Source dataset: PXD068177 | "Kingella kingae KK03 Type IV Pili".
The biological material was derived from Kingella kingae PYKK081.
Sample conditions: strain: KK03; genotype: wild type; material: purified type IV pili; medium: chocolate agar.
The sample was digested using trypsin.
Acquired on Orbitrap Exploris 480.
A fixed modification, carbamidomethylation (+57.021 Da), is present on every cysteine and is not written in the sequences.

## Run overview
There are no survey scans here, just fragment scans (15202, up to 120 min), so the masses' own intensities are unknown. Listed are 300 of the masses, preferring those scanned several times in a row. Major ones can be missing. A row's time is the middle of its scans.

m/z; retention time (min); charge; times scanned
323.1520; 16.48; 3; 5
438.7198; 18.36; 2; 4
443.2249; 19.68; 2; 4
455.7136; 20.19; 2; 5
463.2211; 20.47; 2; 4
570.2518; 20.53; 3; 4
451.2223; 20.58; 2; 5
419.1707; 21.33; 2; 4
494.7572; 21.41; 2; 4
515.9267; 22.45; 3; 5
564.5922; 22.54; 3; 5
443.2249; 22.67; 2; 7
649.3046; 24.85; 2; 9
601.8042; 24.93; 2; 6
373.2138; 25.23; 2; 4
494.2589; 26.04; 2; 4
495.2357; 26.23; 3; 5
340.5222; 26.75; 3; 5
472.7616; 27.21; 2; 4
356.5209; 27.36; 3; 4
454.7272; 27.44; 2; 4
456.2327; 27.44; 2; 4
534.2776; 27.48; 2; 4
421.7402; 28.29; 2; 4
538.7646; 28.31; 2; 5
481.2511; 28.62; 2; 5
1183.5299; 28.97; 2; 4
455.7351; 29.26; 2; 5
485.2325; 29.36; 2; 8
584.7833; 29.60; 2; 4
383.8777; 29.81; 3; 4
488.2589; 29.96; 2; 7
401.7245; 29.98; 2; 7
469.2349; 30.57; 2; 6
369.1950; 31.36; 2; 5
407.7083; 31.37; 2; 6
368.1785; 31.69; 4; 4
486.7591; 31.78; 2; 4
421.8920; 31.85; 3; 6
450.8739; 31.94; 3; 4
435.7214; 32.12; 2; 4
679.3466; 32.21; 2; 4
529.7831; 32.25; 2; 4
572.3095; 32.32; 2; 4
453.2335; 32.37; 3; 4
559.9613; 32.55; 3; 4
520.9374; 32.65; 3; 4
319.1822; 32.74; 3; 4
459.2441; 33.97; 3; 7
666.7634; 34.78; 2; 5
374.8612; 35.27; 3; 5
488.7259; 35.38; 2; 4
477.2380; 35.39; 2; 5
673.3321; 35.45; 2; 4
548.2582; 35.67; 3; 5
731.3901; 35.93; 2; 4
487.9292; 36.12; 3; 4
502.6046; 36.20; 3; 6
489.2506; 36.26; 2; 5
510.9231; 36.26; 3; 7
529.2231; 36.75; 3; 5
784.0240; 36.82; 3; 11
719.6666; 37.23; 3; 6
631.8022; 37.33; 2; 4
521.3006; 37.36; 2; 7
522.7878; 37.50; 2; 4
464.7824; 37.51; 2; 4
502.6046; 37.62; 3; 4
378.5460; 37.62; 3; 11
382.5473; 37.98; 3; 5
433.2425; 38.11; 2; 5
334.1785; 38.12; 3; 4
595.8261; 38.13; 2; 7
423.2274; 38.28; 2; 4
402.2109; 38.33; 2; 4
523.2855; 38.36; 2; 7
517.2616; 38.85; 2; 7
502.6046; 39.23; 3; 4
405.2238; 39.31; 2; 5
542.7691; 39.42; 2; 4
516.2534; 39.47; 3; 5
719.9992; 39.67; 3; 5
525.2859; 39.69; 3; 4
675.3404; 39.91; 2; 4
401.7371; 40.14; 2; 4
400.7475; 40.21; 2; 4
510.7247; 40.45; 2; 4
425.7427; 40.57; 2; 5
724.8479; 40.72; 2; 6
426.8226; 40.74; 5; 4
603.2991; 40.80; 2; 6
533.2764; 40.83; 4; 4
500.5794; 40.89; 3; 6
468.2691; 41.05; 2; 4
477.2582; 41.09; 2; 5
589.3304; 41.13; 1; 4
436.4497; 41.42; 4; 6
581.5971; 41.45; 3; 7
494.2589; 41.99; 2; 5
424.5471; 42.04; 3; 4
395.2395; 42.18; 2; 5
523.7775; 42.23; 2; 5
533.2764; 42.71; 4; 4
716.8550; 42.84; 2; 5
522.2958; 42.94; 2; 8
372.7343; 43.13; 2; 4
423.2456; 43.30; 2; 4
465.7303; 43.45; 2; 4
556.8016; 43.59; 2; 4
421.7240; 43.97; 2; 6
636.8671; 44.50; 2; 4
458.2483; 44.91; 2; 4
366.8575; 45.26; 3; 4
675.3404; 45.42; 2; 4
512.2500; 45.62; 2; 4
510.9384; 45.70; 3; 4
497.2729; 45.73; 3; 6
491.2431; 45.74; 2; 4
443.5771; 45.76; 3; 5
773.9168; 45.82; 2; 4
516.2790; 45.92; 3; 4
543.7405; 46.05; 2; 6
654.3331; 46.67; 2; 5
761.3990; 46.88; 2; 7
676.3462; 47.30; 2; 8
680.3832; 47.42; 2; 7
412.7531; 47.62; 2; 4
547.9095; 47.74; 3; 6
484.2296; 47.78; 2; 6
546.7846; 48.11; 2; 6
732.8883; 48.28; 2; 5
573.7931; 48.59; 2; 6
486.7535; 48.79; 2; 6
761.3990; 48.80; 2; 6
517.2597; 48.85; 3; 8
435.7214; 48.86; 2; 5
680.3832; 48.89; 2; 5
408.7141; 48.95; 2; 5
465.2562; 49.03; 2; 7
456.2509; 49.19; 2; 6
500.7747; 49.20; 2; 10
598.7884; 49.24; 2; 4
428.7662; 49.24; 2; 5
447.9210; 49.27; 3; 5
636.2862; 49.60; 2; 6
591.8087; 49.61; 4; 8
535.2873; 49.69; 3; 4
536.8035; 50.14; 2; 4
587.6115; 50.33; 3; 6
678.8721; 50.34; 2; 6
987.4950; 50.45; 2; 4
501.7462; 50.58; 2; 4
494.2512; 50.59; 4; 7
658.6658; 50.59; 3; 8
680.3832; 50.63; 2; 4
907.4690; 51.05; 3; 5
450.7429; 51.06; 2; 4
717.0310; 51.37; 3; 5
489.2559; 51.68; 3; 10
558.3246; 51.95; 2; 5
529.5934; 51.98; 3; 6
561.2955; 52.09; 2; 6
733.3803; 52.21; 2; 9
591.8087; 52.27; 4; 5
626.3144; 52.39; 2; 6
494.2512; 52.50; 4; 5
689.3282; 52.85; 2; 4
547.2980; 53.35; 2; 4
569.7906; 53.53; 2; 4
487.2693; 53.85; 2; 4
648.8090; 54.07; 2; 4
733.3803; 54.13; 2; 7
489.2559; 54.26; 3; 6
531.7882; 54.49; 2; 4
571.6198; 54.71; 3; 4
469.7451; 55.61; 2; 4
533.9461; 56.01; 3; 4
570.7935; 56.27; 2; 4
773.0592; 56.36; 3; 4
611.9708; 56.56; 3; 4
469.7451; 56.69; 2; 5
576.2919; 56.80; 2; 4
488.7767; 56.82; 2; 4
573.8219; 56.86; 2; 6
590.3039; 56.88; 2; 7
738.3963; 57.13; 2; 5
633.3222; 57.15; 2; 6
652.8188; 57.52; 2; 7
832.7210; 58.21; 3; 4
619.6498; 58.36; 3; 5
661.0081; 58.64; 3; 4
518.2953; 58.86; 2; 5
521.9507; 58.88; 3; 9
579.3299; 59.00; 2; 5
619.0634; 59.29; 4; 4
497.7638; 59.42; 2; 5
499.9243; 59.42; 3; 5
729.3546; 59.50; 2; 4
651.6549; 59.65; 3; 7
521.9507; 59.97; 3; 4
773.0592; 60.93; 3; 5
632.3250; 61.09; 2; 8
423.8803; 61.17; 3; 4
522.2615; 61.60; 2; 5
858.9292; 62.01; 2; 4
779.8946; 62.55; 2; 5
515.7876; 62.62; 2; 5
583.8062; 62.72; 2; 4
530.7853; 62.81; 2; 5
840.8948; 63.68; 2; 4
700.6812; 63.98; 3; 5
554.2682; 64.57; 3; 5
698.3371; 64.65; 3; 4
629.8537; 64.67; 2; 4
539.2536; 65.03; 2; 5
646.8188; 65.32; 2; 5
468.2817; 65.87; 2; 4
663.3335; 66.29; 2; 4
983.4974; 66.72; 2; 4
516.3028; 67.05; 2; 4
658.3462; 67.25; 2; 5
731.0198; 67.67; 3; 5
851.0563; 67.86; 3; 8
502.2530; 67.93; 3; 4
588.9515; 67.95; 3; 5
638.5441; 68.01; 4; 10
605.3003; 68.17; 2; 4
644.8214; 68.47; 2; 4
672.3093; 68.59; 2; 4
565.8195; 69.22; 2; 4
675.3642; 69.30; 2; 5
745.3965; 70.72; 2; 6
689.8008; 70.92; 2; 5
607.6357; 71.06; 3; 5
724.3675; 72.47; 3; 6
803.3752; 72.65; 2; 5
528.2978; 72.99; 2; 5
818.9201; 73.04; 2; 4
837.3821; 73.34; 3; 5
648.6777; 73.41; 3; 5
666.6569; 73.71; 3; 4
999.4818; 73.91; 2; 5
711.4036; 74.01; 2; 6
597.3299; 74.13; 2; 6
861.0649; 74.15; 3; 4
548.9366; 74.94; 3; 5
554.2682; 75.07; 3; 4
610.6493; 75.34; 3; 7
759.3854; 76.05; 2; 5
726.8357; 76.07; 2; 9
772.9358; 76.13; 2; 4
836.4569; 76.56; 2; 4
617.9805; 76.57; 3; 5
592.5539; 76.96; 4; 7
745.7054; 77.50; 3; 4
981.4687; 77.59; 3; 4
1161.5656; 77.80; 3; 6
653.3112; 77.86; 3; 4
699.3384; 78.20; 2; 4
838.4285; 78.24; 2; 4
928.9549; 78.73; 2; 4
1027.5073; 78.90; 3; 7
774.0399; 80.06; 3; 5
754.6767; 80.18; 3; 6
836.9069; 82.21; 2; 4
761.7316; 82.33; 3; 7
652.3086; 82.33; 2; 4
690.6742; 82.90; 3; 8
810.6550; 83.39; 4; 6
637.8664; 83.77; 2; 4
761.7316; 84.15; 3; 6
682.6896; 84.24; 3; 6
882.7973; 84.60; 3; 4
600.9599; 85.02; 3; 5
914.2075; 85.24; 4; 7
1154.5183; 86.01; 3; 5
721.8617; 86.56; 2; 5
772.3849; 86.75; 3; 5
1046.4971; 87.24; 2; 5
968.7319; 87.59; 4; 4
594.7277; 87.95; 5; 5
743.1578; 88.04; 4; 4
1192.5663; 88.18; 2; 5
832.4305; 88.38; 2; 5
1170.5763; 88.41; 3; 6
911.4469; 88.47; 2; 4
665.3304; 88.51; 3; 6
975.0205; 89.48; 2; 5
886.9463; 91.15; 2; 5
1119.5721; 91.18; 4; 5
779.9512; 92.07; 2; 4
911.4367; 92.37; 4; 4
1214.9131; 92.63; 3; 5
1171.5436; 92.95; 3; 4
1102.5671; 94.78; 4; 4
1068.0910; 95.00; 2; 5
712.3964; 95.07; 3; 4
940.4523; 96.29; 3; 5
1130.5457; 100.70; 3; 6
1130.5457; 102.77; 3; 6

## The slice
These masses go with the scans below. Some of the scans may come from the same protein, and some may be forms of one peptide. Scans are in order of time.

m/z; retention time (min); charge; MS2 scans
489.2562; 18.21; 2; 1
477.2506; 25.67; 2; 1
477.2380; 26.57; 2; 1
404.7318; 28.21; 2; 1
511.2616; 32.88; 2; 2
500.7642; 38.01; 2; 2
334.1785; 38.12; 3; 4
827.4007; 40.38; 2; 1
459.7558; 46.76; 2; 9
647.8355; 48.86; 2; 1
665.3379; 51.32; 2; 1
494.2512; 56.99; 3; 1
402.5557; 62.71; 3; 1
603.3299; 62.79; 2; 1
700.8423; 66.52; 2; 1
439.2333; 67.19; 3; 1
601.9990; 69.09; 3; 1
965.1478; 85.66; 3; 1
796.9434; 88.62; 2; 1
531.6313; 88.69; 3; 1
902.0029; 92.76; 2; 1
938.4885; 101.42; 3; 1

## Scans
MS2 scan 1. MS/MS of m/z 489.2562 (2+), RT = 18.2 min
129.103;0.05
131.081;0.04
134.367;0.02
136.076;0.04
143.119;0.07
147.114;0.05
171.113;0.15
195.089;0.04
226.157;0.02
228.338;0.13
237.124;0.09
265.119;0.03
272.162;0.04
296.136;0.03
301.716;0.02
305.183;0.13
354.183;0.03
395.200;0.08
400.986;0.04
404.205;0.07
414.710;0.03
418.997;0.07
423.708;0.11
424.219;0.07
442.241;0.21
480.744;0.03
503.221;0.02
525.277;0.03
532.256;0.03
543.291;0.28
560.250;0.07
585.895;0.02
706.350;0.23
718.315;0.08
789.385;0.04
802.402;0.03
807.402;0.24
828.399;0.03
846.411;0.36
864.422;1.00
Ions assigned:
* 147.114 = y1 +K
* 305.183 = y3 +GT
* 442.241 = y4 +H
* 543.291 = y5 +T
* 706.350 = y6 +Y
* 807.402 = y7 +T
* 404.205 = y7(2+)
* 864.422 = y8 +G
* 171.113 = b2 +IG
* 272.162 = b3 +T
* 129.103 = y1-H2O
* 525.277 = y5-H2O
* 789.385 = y7-H2O
* 395.200 = y7-H2O(2+)
* 846.411 = y8-H2O
* 423.708 = y8-H2O(2+)
* 143.119 = a2
* 480.744 = precursor-NH3(2+)
* 195.089 = HG internal
* 237.124 = TY-CO internal
* 265.119 = TY internal
* 296.136 = THG internal
* 136.076 = immonium Y
Call: IGTYTHGTK (0.99)
Protein: Lipoprotein GNA1870 C terminal like (NCTC10529_00687, A0AAX2J235)

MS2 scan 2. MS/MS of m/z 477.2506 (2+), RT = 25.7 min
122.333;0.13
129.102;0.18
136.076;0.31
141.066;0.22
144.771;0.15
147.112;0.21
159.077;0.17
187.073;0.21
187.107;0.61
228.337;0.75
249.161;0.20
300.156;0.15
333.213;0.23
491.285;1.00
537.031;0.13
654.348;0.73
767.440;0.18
Ions assigned:
* 147.112 = y1 +K
* 767.440 = y7
* 187.073 = b2 +GE
* 129.102 = y1-H2O
* 159.077 = a2
* 136.076 = immonium Y
Call: GESVYSIAK (0.45)
Protein: Membrane-bound lytic murein transglycosylase D (mltD_1, A0AAX2J5F2), if the peptide is right

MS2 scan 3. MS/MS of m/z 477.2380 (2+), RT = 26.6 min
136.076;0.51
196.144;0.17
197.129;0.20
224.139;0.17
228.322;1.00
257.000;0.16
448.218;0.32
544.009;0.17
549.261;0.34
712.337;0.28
Ions assigned:
* 448.218 = y4
* 549.261 = y5 +T
* 712.337 = y6 +Y
* 224.139 = b2-H2O
* 136.076 = immonium Y
Call: QLYTGSER (0.90)
Protein: Citrate synthase (gltA, A0AAX2J5H4)

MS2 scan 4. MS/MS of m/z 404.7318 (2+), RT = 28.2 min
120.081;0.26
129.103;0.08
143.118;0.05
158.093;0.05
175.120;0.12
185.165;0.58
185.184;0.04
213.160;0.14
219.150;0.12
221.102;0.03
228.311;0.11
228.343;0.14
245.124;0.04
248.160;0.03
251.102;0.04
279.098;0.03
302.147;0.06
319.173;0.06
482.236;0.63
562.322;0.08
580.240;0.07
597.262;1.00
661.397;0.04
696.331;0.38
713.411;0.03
Ions assigned:
* 248.160 = y2 +TK
* 562.322 = y5 +NTV
* 661.397 = y6 +V
* 129.103 = y1-H2O
* 219.150 = a2
* 120.081 = immonium F
Call: FVNTVTK (0.65)
Protein: Citrate synthase (gltA, A0AAX2J5H4), if the peptide is right

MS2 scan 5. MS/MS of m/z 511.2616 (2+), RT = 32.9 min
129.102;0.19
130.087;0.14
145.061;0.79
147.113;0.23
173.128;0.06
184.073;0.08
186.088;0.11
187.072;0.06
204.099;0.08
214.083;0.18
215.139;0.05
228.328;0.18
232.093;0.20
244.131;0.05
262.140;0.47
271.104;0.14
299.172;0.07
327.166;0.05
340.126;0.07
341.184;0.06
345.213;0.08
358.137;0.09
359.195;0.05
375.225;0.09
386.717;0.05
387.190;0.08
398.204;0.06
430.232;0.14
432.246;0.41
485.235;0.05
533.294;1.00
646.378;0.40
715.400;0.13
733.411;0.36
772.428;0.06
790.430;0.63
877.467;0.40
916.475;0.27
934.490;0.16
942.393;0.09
Ions assigned:
* 147.113 = y1 +K
* 262.140 = y2 +D
* 375.225 = y3 +I
* 432.246 = y4 +G
* 533.294 = y5 +T
* 646.378 = y6 +I
* 733.411 = y7 +S
* 790.430 = y8 +G
* 877.467 = y9 +S
* 934.490 = y10 +G
* 145.061 = b2 +SG
* 232.093 = b3 +S
* 129.102 = y1-H2O
* 130.087 = y1-NH3
* 244.131 = y2-H2O
* 715.400 = y7-H2O
* 772.428 = y8-H2O
* 386.717 = y8-H2O(2+)
* 430.232 = y9-H2O(2+)
* 916.475 = y10-H2O
* 214.083 = b3-H2O
* 271.104 = b4-H2O
* 358.137 = b5-H2O
* 204.099 = a3
* 215.139 = IT internal
* 359.195 = GSIT internal
* 387.190 = TGID internal
Call: SGSGSITGIDK (0.99)
Protein: Lipoprotein GNA1870 C terminal like (NCTC10529_00687, A0AAX2J235)

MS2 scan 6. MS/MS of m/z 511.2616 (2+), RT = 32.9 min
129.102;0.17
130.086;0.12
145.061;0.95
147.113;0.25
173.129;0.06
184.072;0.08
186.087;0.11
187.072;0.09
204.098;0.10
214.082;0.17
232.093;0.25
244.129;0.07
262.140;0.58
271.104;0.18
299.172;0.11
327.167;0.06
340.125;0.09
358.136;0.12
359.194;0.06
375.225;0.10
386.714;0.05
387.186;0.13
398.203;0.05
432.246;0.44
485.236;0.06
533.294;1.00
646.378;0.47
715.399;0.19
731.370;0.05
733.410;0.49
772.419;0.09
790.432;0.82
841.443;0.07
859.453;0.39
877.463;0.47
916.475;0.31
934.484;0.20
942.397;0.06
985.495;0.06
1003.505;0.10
The same precursor as scan 5 and at about the same time. The peaks in common include that scan's y3, y4, y5, y6, y7, y8, y9 and y10.
Ions assigned:
* 147.113 = y1 +K
* 262.140 = y2 +D
* 375.225 = y3 +I
* 432.246 = y4 +G
* 533.294 = y5 +T
* 646.378 = y6 +I
* 733.410 = y7 +S
* 790.432 = y8 +G
* 877.463 = y9 +S
* 934.484 = y10 +G
* 145.061 = b2 +SG
* 232.093 = b3 +S
* 129.102 = y1-H2O
* 130.086 = y1-NH3
* 244.129 = y2-H2O
* 715.399 = y7-H2O
* 772.419 = y8-H2O
* 386.714 = y8-H2O(2+)
* 859.453 = y9-H2O
* 916.475 = y10-H2O
* 214.082 = b3-H2O
* 271.104 = b4-H2O
* 358.136 = b5-H2O
* 204.098 = a3
* 359.194 = GSIT internal
* 387.186 = TGID internal
Call: SGSGSITGIDK (0.99)
Protein: Lipoprotein GNA1870 C terminal like (NCTC10529_00687, A0AAX2J235)

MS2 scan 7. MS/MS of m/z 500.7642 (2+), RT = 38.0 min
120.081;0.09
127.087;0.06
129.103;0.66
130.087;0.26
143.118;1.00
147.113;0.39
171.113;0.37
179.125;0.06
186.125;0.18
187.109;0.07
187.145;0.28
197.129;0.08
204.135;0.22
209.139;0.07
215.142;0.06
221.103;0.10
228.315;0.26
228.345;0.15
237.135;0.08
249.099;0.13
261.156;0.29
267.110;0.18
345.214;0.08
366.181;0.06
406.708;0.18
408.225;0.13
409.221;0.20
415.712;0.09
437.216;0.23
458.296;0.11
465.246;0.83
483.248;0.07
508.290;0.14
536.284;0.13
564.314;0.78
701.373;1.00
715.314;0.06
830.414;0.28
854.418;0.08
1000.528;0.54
Ions assigned:
* 147.113 = y1 +K
* 204.135 = y2 +G
* 261.156 = y3 +G
* 408.225 = y4 +F
* 465.246 = y5 +G
* 564.314 = y6 +V
* 701.373 = y7 +H
* 830.414 = y8 +E
* 415.712 = y8(2+)
* 171.113 = b2 +GL
* 437.216 = b4 +EH
* 536.284 = b5 +V
* 854.418 = b9
* 129.103 = y1-H2O
* 130.087 = y1-NH3
* 186.125 = y2-H2O
* 187.109 = y2-NH3
* 406.708 = y8-H2O(2+)
* 143.118 = a2
* 409.221 = a4
* 508.290 = a5
* 1000.528 = precursor
* 209.139 = HV-CO internal
* 237.135 = HV internal
* 249.099 = EH-H2O internal
* 267.110 = EH internal
* 120.081 = immonium F
Call: GLEHVGFGGK (0.99)
Protein: Lipoprotein GNA1870 C terminal like (NCTC10529_00687, A0AAX2J235)

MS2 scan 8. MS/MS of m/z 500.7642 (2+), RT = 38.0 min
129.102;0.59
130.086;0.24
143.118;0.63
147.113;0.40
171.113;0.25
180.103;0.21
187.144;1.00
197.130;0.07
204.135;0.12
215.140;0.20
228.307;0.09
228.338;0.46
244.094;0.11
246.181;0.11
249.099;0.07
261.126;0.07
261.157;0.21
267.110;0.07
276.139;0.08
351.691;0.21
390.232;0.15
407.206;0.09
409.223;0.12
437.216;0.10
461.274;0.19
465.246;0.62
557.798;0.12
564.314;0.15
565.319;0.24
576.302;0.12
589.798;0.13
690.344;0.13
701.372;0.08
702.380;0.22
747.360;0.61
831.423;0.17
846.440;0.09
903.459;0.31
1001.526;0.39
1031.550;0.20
Same precursor as scan 7 and at about the same time. Shared peaks include that scan's b2, b4, y1, y2, y3, y5, y6 and y7.
Ions assigned:
* 147.113 = y1 +K
* 204.135 = y2 +G
* 261.157 = y3 +G
* 465.246 = y5 +GF
* 564.314 = y6 +V
* 701.372 = y7 +H
* 171.113 = b2 +GL
* 437.216 = b4 +EH
* 129.102 = y1-H2O
* 130.086 = y1-NH3
* 143.118 = a2
Call: GLEHVGFGGK (0.99)
Protein: Lipoprotein GNA1870 C terminal like (NCTC10529_00687, A0AAX2J235)

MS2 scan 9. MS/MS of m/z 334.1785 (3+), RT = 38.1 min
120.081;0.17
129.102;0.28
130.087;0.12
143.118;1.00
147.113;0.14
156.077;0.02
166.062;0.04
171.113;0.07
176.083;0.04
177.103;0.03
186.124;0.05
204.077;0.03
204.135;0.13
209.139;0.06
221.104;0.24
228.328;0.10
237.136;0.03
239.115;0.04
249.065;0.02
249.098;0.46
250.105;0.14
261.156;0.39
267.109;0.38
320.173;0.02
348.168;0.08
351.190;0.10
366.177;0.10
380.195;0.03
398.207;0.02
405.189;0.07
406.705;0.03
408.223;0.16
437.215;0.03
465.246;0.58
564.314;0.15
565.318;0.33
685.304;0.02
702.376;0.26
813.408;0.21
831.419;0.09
The same neutral mass as scan 7, in a different charge state and at about the same time. Shared peaks include that scan's b2, b4, y1, y2, y3, y4, y5 and y6.
Ions assigned:
* 147.113 = y1 +K
* 204.135 = y2 +G
* 261.156 = y3 +G
* 408.223 = y4 +F
* 465.246 = y5 +G
* 564.314 = y6 +V
* 351.190 = y7(2+) +H
* 171.113 = b2 +GL
* 437.215 = b4 +EH
* 129.102 = y1-H2O
* 130.087 = y1-NH3
* 186.124 = y2-H2O
* 406.705 = y8-H2O(2+)
* 143.118 = a2
* 209.139 = HV-CO internal
* 237.136 = HV internal
* 239.115 = EH-CO internal
* 249.098 = EH-H2O internal
* 267.109 = EH internal
* 348.168 = EHV-H2O internal
* 366.177 = EHV internal
* 380.195 = LEH internal
* 120.081 = immonium F
Call: GLEHVGFGGK (0.99)
Protein: Lipoprotein GNA1870 C terminal like (NCTC10529_00687, A0AAX2J235)

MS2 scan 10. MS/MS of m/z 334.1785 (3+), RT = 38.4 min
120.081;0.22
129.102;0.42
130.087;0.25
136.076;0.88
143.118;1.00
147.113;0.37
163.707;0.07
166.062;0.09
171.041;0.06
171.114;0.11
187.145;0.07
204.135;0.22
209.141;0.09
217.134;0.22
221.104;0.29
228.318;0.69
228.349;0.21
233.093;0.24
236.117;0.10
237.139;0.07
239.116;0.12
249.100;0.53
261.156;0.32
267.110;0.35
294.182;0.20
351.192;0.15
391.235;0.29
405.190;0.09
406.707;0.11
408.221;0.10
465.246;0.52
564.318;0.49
Same precursor as scan 9 and at about the same time. The peaks in common include that scan's b2, y1, y2, y3, y4, y5, y6 and y7(2+).
Ions assigned:
* 147.113 = y1 +K
* 204.135 = y2 +G
* 261.156 = y3 +G
* 408.221 = y4 +F
* 465.246 = y5 +G
* 564.318 = y6 +V
* 351.192 = y7(2+) +H
* 171.114 = b2 +GL
* 129.102 = y1-H2O
* 130.087 = y1-NH3
* 406.707 = y8-H2O(2+)
* 143.118 = a2
* 239.116 = EH-CO internal
* 249.100 = EH-H2O internal
* 267.110 = EH internal
* 120.081 = immonium F
Call: GLEHVGFGGK (0.99)
Protein: Lipoprotein GNA1870 C terminal like (NCTC10529_00687, A0AAX2J235)

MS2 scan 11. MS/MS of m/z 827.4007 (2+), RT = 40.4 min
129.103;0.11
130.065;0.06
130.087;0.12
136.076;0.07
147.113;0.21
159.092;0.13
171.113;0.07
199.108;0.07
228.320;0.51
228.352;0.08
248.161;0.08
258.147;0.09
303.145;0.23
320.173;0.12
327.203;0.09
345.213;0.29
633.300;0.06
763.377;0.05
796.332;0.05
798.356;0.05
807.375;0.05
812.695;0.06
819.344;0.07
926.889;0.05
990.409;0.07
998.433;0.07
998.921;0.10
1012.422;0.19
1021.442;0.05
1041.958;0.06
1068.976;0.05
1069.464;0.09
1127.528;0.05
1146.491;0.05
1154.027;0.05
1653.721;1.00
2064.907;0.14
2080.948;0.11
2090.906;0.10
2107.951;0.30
Ions assigned: nothing assigned
Call: not identified

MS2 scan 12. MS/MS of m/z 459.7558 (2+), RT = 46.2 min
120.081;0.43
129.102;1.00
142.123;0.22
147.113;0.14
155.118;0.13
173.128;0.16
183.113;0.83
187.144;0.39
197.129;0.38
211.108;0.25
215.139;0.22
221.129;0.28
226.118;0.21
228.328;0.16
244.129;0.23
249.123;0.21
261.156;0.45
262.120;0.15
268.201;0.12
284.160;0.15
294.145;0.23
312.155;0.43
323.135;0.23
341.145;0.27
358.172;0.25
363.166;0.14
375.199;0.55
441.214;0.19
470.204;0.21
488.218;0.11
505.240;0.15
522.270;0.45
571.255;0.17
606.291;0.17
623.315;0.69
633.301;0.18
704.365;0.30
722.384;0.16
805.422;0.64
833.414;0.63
Ions assigned: nothing assigned
Call: not identified

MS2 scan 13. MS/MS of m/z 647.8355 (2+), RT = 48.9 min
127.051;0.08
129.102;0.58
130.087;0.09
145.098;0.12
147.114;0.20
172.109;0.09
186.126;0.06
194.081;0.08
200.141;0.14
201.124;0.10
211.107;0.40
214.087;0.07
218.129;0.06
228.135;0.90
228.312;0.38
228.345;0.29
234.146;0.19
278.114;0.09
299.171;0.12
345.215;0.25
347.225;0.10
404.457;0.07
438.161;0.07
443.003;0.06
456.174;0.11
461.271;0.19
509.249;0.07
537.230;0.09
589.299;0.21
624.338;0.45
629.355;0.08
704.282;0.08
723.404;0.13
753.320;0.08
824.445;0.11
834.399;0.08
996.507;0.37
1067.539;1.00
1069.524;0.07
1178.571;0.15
Ions assigned:
* 147.114 = y1 +K
* 234.146 = y2 +S
* 347.225 = y3 +I
* 461.271 = y4 +N
* 624.338 = y5 +Y
* 723.404 = y6 +V
* 824.445 = y7 +T
* 996.507 = y9 +GD
* 1067.539 = y10 +A
* 228.135 = b2 +VQ
* 299.171 = b3 +A
* 834.399 = b8
* 129.102 = y1-H2O
* 130.087 = y1-NH3
* 1178.571 = y11-NH3
* 589.299 = y11-H2O(2+)
* 211.107 = b2-NH3
* 200.141 = a2
* 201.124 = TV internal
* 278.114 = YN internal
Call: VQAGDTVYNISK (0.99)
Protein: Muramidase-2 (NCTC10529_00809, A0AAX2J2M1)

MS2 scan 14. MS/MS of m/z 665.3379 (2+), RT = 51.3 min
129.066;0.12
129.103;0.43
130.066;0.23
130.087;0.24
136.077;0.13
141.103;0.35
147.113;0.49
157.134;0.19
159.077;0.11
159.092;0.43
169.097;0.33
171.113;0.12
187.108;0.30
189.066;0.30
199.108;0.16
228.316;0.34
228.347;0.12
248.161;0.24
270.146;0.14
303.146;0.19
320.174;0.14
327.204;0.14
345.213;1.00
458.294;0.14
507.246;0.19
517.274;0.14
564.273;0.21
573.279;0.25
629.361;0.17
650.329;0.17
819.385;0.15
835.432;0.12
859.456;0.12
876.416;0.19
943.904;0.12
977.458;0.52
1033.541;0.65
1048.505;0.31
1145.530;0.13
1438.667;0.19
Ions assigned:
* 147.113 = y1 +K
* 819.385 = y7
* 876.416 = y8 +G
* 977.458 = y9 +T
* 1048.505 = y10 +A
* 1145.530 = y11 +P
* 573.279 = y11(2+)
* 129.103 = y1-H2O
* 130.087 = y1-NH3
* 187.108 = y2-NH3
* 564.273 = y11-H2O(2+)
* 157.134 = a2
* 270.146 = PAT internal
* 136.077 = immonium Y
Call: ALPATGSYTYTGK (0.99)
Protein: Lipoprotein GNA1870 C terminal like (NCTC10529_00687, A0AAX2J235)

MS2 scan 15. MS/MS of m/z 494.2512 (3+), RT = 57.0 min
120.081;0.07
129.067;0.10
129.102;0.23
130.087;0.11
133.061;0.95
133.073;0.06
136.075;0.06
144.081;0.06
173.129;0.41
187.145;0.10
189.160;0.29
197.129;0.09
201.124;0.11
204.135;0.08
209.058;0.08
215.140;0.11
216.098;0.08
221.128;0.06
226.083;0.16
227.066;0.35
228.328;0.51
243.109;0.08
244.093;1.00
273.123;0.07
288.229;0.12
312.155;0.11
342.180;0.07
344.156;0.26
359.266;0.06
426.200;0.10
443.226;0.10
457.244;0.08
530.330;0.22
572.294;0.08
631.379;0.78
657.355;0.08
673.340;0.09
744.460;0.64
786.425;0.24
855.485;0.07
Ions assigned: nothing assigned
Call: no reliable match

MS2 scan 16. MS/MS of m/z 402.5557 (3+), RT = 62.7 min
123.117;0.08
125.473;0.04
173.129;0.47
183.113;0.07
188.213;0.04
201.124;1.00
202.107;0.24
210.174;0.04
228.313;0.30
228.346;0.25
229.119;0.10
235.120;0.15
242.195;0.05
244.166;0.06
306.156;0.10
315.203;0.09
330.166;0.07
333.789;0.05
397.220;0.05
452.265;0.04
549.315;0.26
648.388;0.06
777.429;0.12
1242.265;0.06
Ions assigned:
* 244.166 = y2 +PK
* 315.203 = y3 +A
* 452.265 = y4 +H
* 549.315 = y5 +P
* 648.388 = y6 +V
* 777.429 = y7 +E
* 229.119 = b2 +DL
* 201.124 = a2
* 235.120 = PH internal
* 306.156 = PHA internal
* 330.166 = SLE internal
Call: DLSLEVPHAPK (0.99)
Protein: Protein-export protein SecB (secB, A0AAX2J1Y1)

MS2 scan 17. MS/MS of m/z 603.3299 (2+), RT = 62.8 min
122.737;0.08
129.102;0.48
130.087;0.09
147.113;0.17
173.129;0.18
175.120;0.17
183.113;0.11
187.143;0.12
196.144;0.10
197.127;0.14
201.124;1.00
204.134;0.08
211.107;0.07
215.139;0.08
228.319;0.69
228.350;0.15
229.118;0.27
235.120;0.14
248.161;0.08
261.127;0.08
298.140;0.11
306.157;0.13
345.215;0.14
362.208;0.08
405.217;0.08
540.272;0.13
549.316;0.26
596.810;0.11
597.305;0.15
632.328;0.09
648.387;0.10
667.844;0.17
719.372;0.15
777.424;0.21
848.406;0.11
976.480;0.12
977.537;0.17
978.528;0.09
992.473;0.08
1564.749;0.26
The same neutral mass as scan 16, at another charge and at about the same time. The peaks in common include that scan's b2, y5, y6 and y7.
Ions assigned:
* 147.113 = y1 +K
* 549.316 = y5
* 648.387 = y6 +V
* 777.424 = y7 +E
* 977.537 = y9 +SL
* 229.118 = b2 +DL
* 129.102 = y1-H2O
* 130.087 = y1-NH3
* 211.107 = b2-H2O
* 298.140 = b3-H2O
* 540.272 = b5-H2O
* 201.124 = a2
* 306.157 = PHA internal
Call: DLSLEVPHAPK (0.99)
Protein: Protein-export protein SecB (secB, A0AAX2J1Y1)

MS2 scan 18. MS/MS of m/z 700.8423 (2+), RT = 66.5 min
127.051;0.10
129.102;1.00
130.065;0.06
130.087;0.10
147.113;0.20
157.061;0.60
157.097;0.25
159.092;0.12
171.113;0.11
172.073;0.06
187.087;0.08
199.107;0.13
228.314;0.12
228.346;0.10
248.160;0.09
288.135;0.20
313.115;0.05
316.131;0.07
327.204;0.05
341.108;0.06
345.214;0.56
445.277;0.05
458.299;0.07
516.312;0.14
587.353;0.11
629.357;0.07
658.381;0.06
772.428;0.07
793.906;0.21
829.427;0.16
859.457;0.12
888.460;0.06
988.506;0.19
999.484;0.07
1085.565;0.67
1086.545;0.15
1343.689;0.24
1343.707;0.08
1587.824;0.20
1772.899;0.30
Ions assigned:
* 147.113 = y1 +K
* 157.097 = b2 +VG
* 130.087 = y1-NH3
* 129.102 = a2
Call: VGSKCCKHPEAK (0.40)
Protein: Albumin (ALB, P02768, Homo sapiens), a common contaminant, if the peptide is right

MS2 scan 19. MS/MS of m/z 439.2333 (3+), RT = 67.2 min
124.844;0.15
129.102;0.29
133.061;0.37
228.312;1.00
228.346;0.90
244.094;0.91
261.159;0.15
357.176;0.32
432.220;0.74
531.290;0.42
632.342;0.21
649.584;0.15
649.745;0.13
Ions assigned:
* 261.159 = y2 +NK
* 432.220 = y4 +GN
* 531.290 = y5 +V
* 632.342 = y6 +T
* 244.094 = b2 +DQ
* 357.176 = b3 +I
* 129.102 = y1-H2O
Call: DQIVDLTVGNNK (0.99)
Protein: Keratin, type I cytoskeletal 9 (KRT9, P35527, Homo sapiens) (or a close relative), a common contaminant

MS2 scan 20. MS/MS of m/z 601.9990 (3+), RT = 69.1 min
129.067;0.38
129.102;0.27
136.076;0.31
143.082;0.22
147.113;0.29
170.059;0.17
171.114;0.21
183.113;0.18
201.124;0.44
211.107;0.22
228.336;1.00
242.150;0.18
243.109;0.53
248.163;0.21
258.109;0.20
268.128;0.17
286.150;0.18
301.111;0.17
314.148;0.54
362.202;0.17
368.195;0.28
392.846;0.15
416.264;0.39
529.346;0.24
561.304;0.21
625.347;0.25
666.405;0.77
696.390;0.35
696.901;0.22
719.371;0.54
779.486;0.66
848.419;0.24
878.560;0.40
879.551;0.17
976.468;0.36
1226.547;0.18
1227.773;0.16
Ions assigned:
* 416.264 = y4
* 529.346 = y5 +I
* 666.405 = y6 +H
* 779.486 = y7 +I
* 878.560 = y8 +V
* 625.347 = y12(2+)
* 696.390 = y14(2+) +AA
* 129.067 = b2 +GA
* 243.109 = b3 +N
* 314.148 = b4 +A
* 286.150 = a4
* 242.150 = AVA internal
* 258.109 = AAD internal
Call: GANAVAAADGQVIHIGALR (0.99)
Protein: Muramidase-2 (NCTC10529_00809, A0AAX2J2M1)

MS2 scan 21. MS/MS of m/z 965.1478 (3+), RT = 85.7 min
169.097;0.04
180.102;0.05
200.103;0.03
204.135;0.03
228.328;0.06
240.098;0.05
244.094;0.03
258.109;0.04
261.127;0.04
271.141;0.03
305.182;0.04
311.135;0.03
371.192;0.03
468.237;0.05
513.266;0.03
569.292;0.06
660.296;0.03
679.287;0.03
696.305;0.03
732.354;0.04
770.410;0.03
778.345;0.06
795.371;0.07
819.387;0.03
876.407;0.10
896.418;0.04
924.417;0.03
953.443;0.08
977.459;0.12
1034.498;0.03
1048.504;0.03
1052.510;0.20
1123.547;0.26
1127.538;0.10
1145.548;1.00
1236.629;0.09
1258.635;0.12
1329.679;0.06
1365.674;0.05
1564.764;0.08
Against scan 14, the neutral mass is about 1563.76 Da heavier. The peaks in common include that scan's y7, y8, y9, y10 and y11.
Ions assigned:
* 204.135 = y2 +GK
* 305.182 = y3 +T
* 569.292 = y5 +TY
* 732.354 = y6 +Y
* 819.387 = y7 +S
* 876.407 = y8 +G
* 977.459 = y9 +T
* 1048.504 = y10 +A
* 1145.548 = y11 +P
* 1258.635 = y12 +L
* 1329.679 = y13 +A
* 1123.547 = b11
* 1236.629 = b12 +I
* 1365.674 = b13 +E
* 1564.764 = b15 +QA
* 1127.538 = y11-H2O
* 169.097 = PA internal
* 200.103 = QA internal
* 240.098 = EQ-H2O internal
* 258.109 = EQ internal
* 271.141 = QAA internal
* 371.192 = IEQ internal
Call: LMNSYAVTGVSIEQAALPATGSYTYTGK (0.99)
Protein: Lipoprotein GNA1870 C terminal like (NCTC10529_00687, A0AAX2J235)

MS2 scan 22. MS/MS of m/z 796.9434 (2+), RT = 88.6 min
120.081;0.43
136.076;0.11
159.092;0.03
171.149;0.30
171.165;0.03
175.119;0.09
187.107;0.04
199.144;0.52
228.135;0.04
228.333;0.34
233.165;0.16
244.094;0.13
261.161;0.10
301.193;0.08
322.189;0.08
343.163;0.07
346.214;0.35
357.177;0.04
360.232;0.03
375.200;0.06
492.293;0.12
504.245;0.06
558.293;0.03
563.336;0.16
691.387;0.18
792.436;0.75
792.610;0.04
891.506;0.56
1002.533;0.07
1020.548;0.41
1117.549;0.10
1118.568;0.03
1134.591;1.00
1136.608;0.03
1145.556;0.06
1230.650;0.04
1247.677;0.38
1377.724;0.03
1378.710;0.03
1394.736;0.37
Ions assigned:
* 175.119 = y1 +R
* 322.189 = y2 +F
* 492.293 = y4 +GI
* 563.336 = y5 +A
* 691.387 = y6 +Q
* 792.436 = y7 +T
* 891.506 = y8 +V
* 1020.548 = y9 +E
* 1134.591 = y10 +N
* 1247.677 = y11 +L
* 1394.736 = y12 +F
* 199.144 = b2 +VV
* 346.214 = b3 +F
* 1002.533 = y9-H2O
* 1230.650 = y11-NH3
* 1377.724 = y12-NH3
* 171.149 = a2
* 228.135 = LN internal
* 233.165 = FL-CO internal
* 244.094 = NE internal
* 261.161 = FL internal
* 343.163 = NEV internal
* 357.177 = LNE internal
* 375.200 = FLN internal
* 504.245 = FLNE internal
* 120.081 = immonium F
Call: VVFLNEVTQAGIFR (0.99)
Protein: Protein-export protein SecB (secB, A0AAX2J1Y1)

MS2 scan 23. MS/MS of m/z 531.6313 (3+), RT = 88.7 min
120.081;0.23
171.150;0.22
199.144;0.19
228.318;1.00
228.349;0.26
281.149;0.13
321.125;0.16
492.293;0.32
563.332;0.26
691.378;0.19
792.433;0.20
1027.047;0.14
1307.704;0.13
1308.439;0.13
Same neutral mass as scan 22, at another charge and at about the same time. The peaks in common include that scan's b2, y4, y5 and y7.
Ions assigned:
* 492.293 = y4
* 563.332 = y5 +A
* 792.433 = y7 +TQ
* 199.144 = b2 +VV
* 171.150 = a2
* 120.081 = immonium F
Call: VVFLNEVTQAGIFR (0.90)
Protein: Protein-export protein SecB (secB, A0AAX2J1Y1)

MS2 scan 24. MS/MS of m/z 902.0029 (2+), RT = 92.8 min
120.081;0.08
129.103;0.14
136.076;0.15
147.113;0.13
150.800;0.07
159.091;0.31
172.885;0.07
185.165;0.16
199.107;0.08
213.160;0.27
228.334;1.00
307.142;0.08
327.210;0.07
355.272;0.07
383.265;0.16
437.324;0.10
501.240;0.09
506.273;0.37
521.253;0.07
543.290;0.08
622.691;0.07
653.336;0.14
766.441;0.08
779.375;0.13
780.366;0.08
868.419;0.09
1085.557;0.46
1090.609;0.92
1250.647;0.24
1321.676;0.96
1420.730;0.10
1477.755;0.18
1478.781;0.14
Ions assigned:
* 506.273 = y4
* 653.336 = y5 +F
* 1090.609 = y9
* 1250.647 = y10 +C
* 1321.676 = y11 +A
* 1420.730 = y12 +V
* 1477.755 = y13 +G
* 213.160 = b2 +VL
* 383.265 = b4 +LG
* 185.165 = a2
* 355.272 = a4
* 120.081 = immonium F
* 136.076 = immonium Y
Call: VLLGVACPNILFPYAR (0.99)
Protein: Protein-export protein SecB (secB, A0AAX2J1Y1)

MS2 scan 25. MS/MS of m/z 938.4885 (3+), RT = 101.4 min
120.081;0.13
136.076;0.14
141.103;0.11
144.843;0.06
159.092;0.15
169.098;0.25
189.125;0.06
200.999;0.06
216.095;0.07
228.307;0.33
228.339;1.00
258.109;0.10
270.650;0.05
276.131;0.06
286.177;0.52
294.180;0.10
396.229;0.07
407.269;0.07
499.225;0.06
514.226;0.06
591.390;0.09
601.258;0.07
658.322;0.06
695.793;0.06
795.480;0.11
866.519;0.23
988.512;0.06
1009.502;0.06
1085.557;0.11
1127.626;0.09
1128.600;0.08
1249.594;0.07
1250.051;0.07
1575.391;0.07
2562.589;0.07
Ions assigned:
* 189.125 = y2 +AV
* 286.177 = y3 +P
* 795.480 = b8
* 866.519 = b9 +A
* 396.229 = y4-H2O
* 294.180 = PPV internal
* 407.269 = PPVL internal
* 514.226 = QQEQ internal
* 591.390 = PPVLLA internal
* 658.322 = PINFDA internal
* 120.081 = immonium F
* 136.076 = immonium Y
Call: AGFPPVLLAPINFDALYQSQQEQPAV (0.60)
Protein: Protein-export protein SecB (secB, A0AAX2J1Y1), if the peptide is right

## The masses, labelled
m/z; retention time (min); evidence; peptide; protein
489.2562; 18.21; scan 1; IGTYTHGTK; Lipoprotein GNA1870 C terminal like (A0AAX2J235)
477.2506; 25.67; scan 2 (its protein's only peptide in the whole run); GESVYSIAK (only a guess); Membrane-bound lytic murein transglycosylase D (A0AAX2J5F2), if the peptide is right (rests on one peptide)
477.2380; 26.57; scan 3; QLYTGSER; gltA
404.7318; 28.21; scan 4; FVNTVTK (uncertain); gltA, if the peptide is right
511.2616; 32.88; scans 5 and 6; SGSGSITGIDK; Lipoprotein GNA1870 C terminal like (A0AAX2J235)
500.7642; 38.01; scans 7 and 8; GLEHVGFGGK; Lipoprotein GNA1870 C terminal like (A0AAX2J235)
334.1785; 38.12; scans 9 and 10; GLEHVGFGGK; Lipoprotein GNA1870 C terminal like (A0AAX2J235)
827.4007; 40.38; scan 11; unknown; -
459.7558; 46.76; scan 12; unknown; -
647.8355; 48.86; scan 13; VQAGDTVYNISK; Muramidase-2 (A0AAX2J2M1)
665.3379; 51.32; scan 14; ALPATGSYTYTGK; Lipoprotein GNA1870 C terminal like (A0AAX2J235)
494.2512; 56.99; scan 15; unknown; -
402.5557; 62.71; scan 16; DLSLEVPHAPK; secB
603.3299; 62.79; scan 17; DLSLEVPHAPK; secB
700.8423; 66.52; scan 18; VGSKCCKHPEAK (only a guess); ALB of Homo sapiens, a contaminant, if the peptide is right
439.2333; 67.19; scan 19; DQIVDLTVGNNK; KRT9 of Homo sapiens (or a close relative), a contaminant
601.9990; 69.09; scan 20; GANAVAAADGQVIHIGALR; Muramidase-2 (A0AAX2J2M1)
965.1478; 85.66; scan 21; LMNSYAVTGVSIEQAALPATGSYTYTGK; Lipoprotein GNA1870 C terminal like (A0AAX2J235)
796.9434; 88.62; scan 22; VVFLNEVTQAGIFR; secB
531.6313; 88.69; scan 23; VVFLNEVTQAGIFR; secB
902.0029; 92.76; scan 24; VLLGVACPNILFPYAR; secB
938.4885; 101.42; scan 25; AGFPPVLLAPINFDALYQSQQEQPAV (uncertain); secB, if the peptide is right

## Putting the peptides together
- Scans 1, 5, 6, 7, 8, 9, 10, 14 and 21: 5 peptides of Lipoprotein GNA1870 C terminal like (NCTC10529_00687, A0AAX2J235). These scans cover residues 208-235, 256-266, 277-285 and 326-335 of its 336 residues.
- Scans 13 and 20: 2 peptides of Muramidase-2 (NCTC10529_00809, A0AAX2J2M1). These scans cover residues 139-150 and 336-354 of its 419 residues.
- Scans 16, 17, 22, 23 and 24: 3 peptides of Protein-export protein SecB (secB, A0AAX2J1Y1). These scans cover residues 25-35, 78-91 and 102-117 of its 152 residues. Scan 25 may belong here too.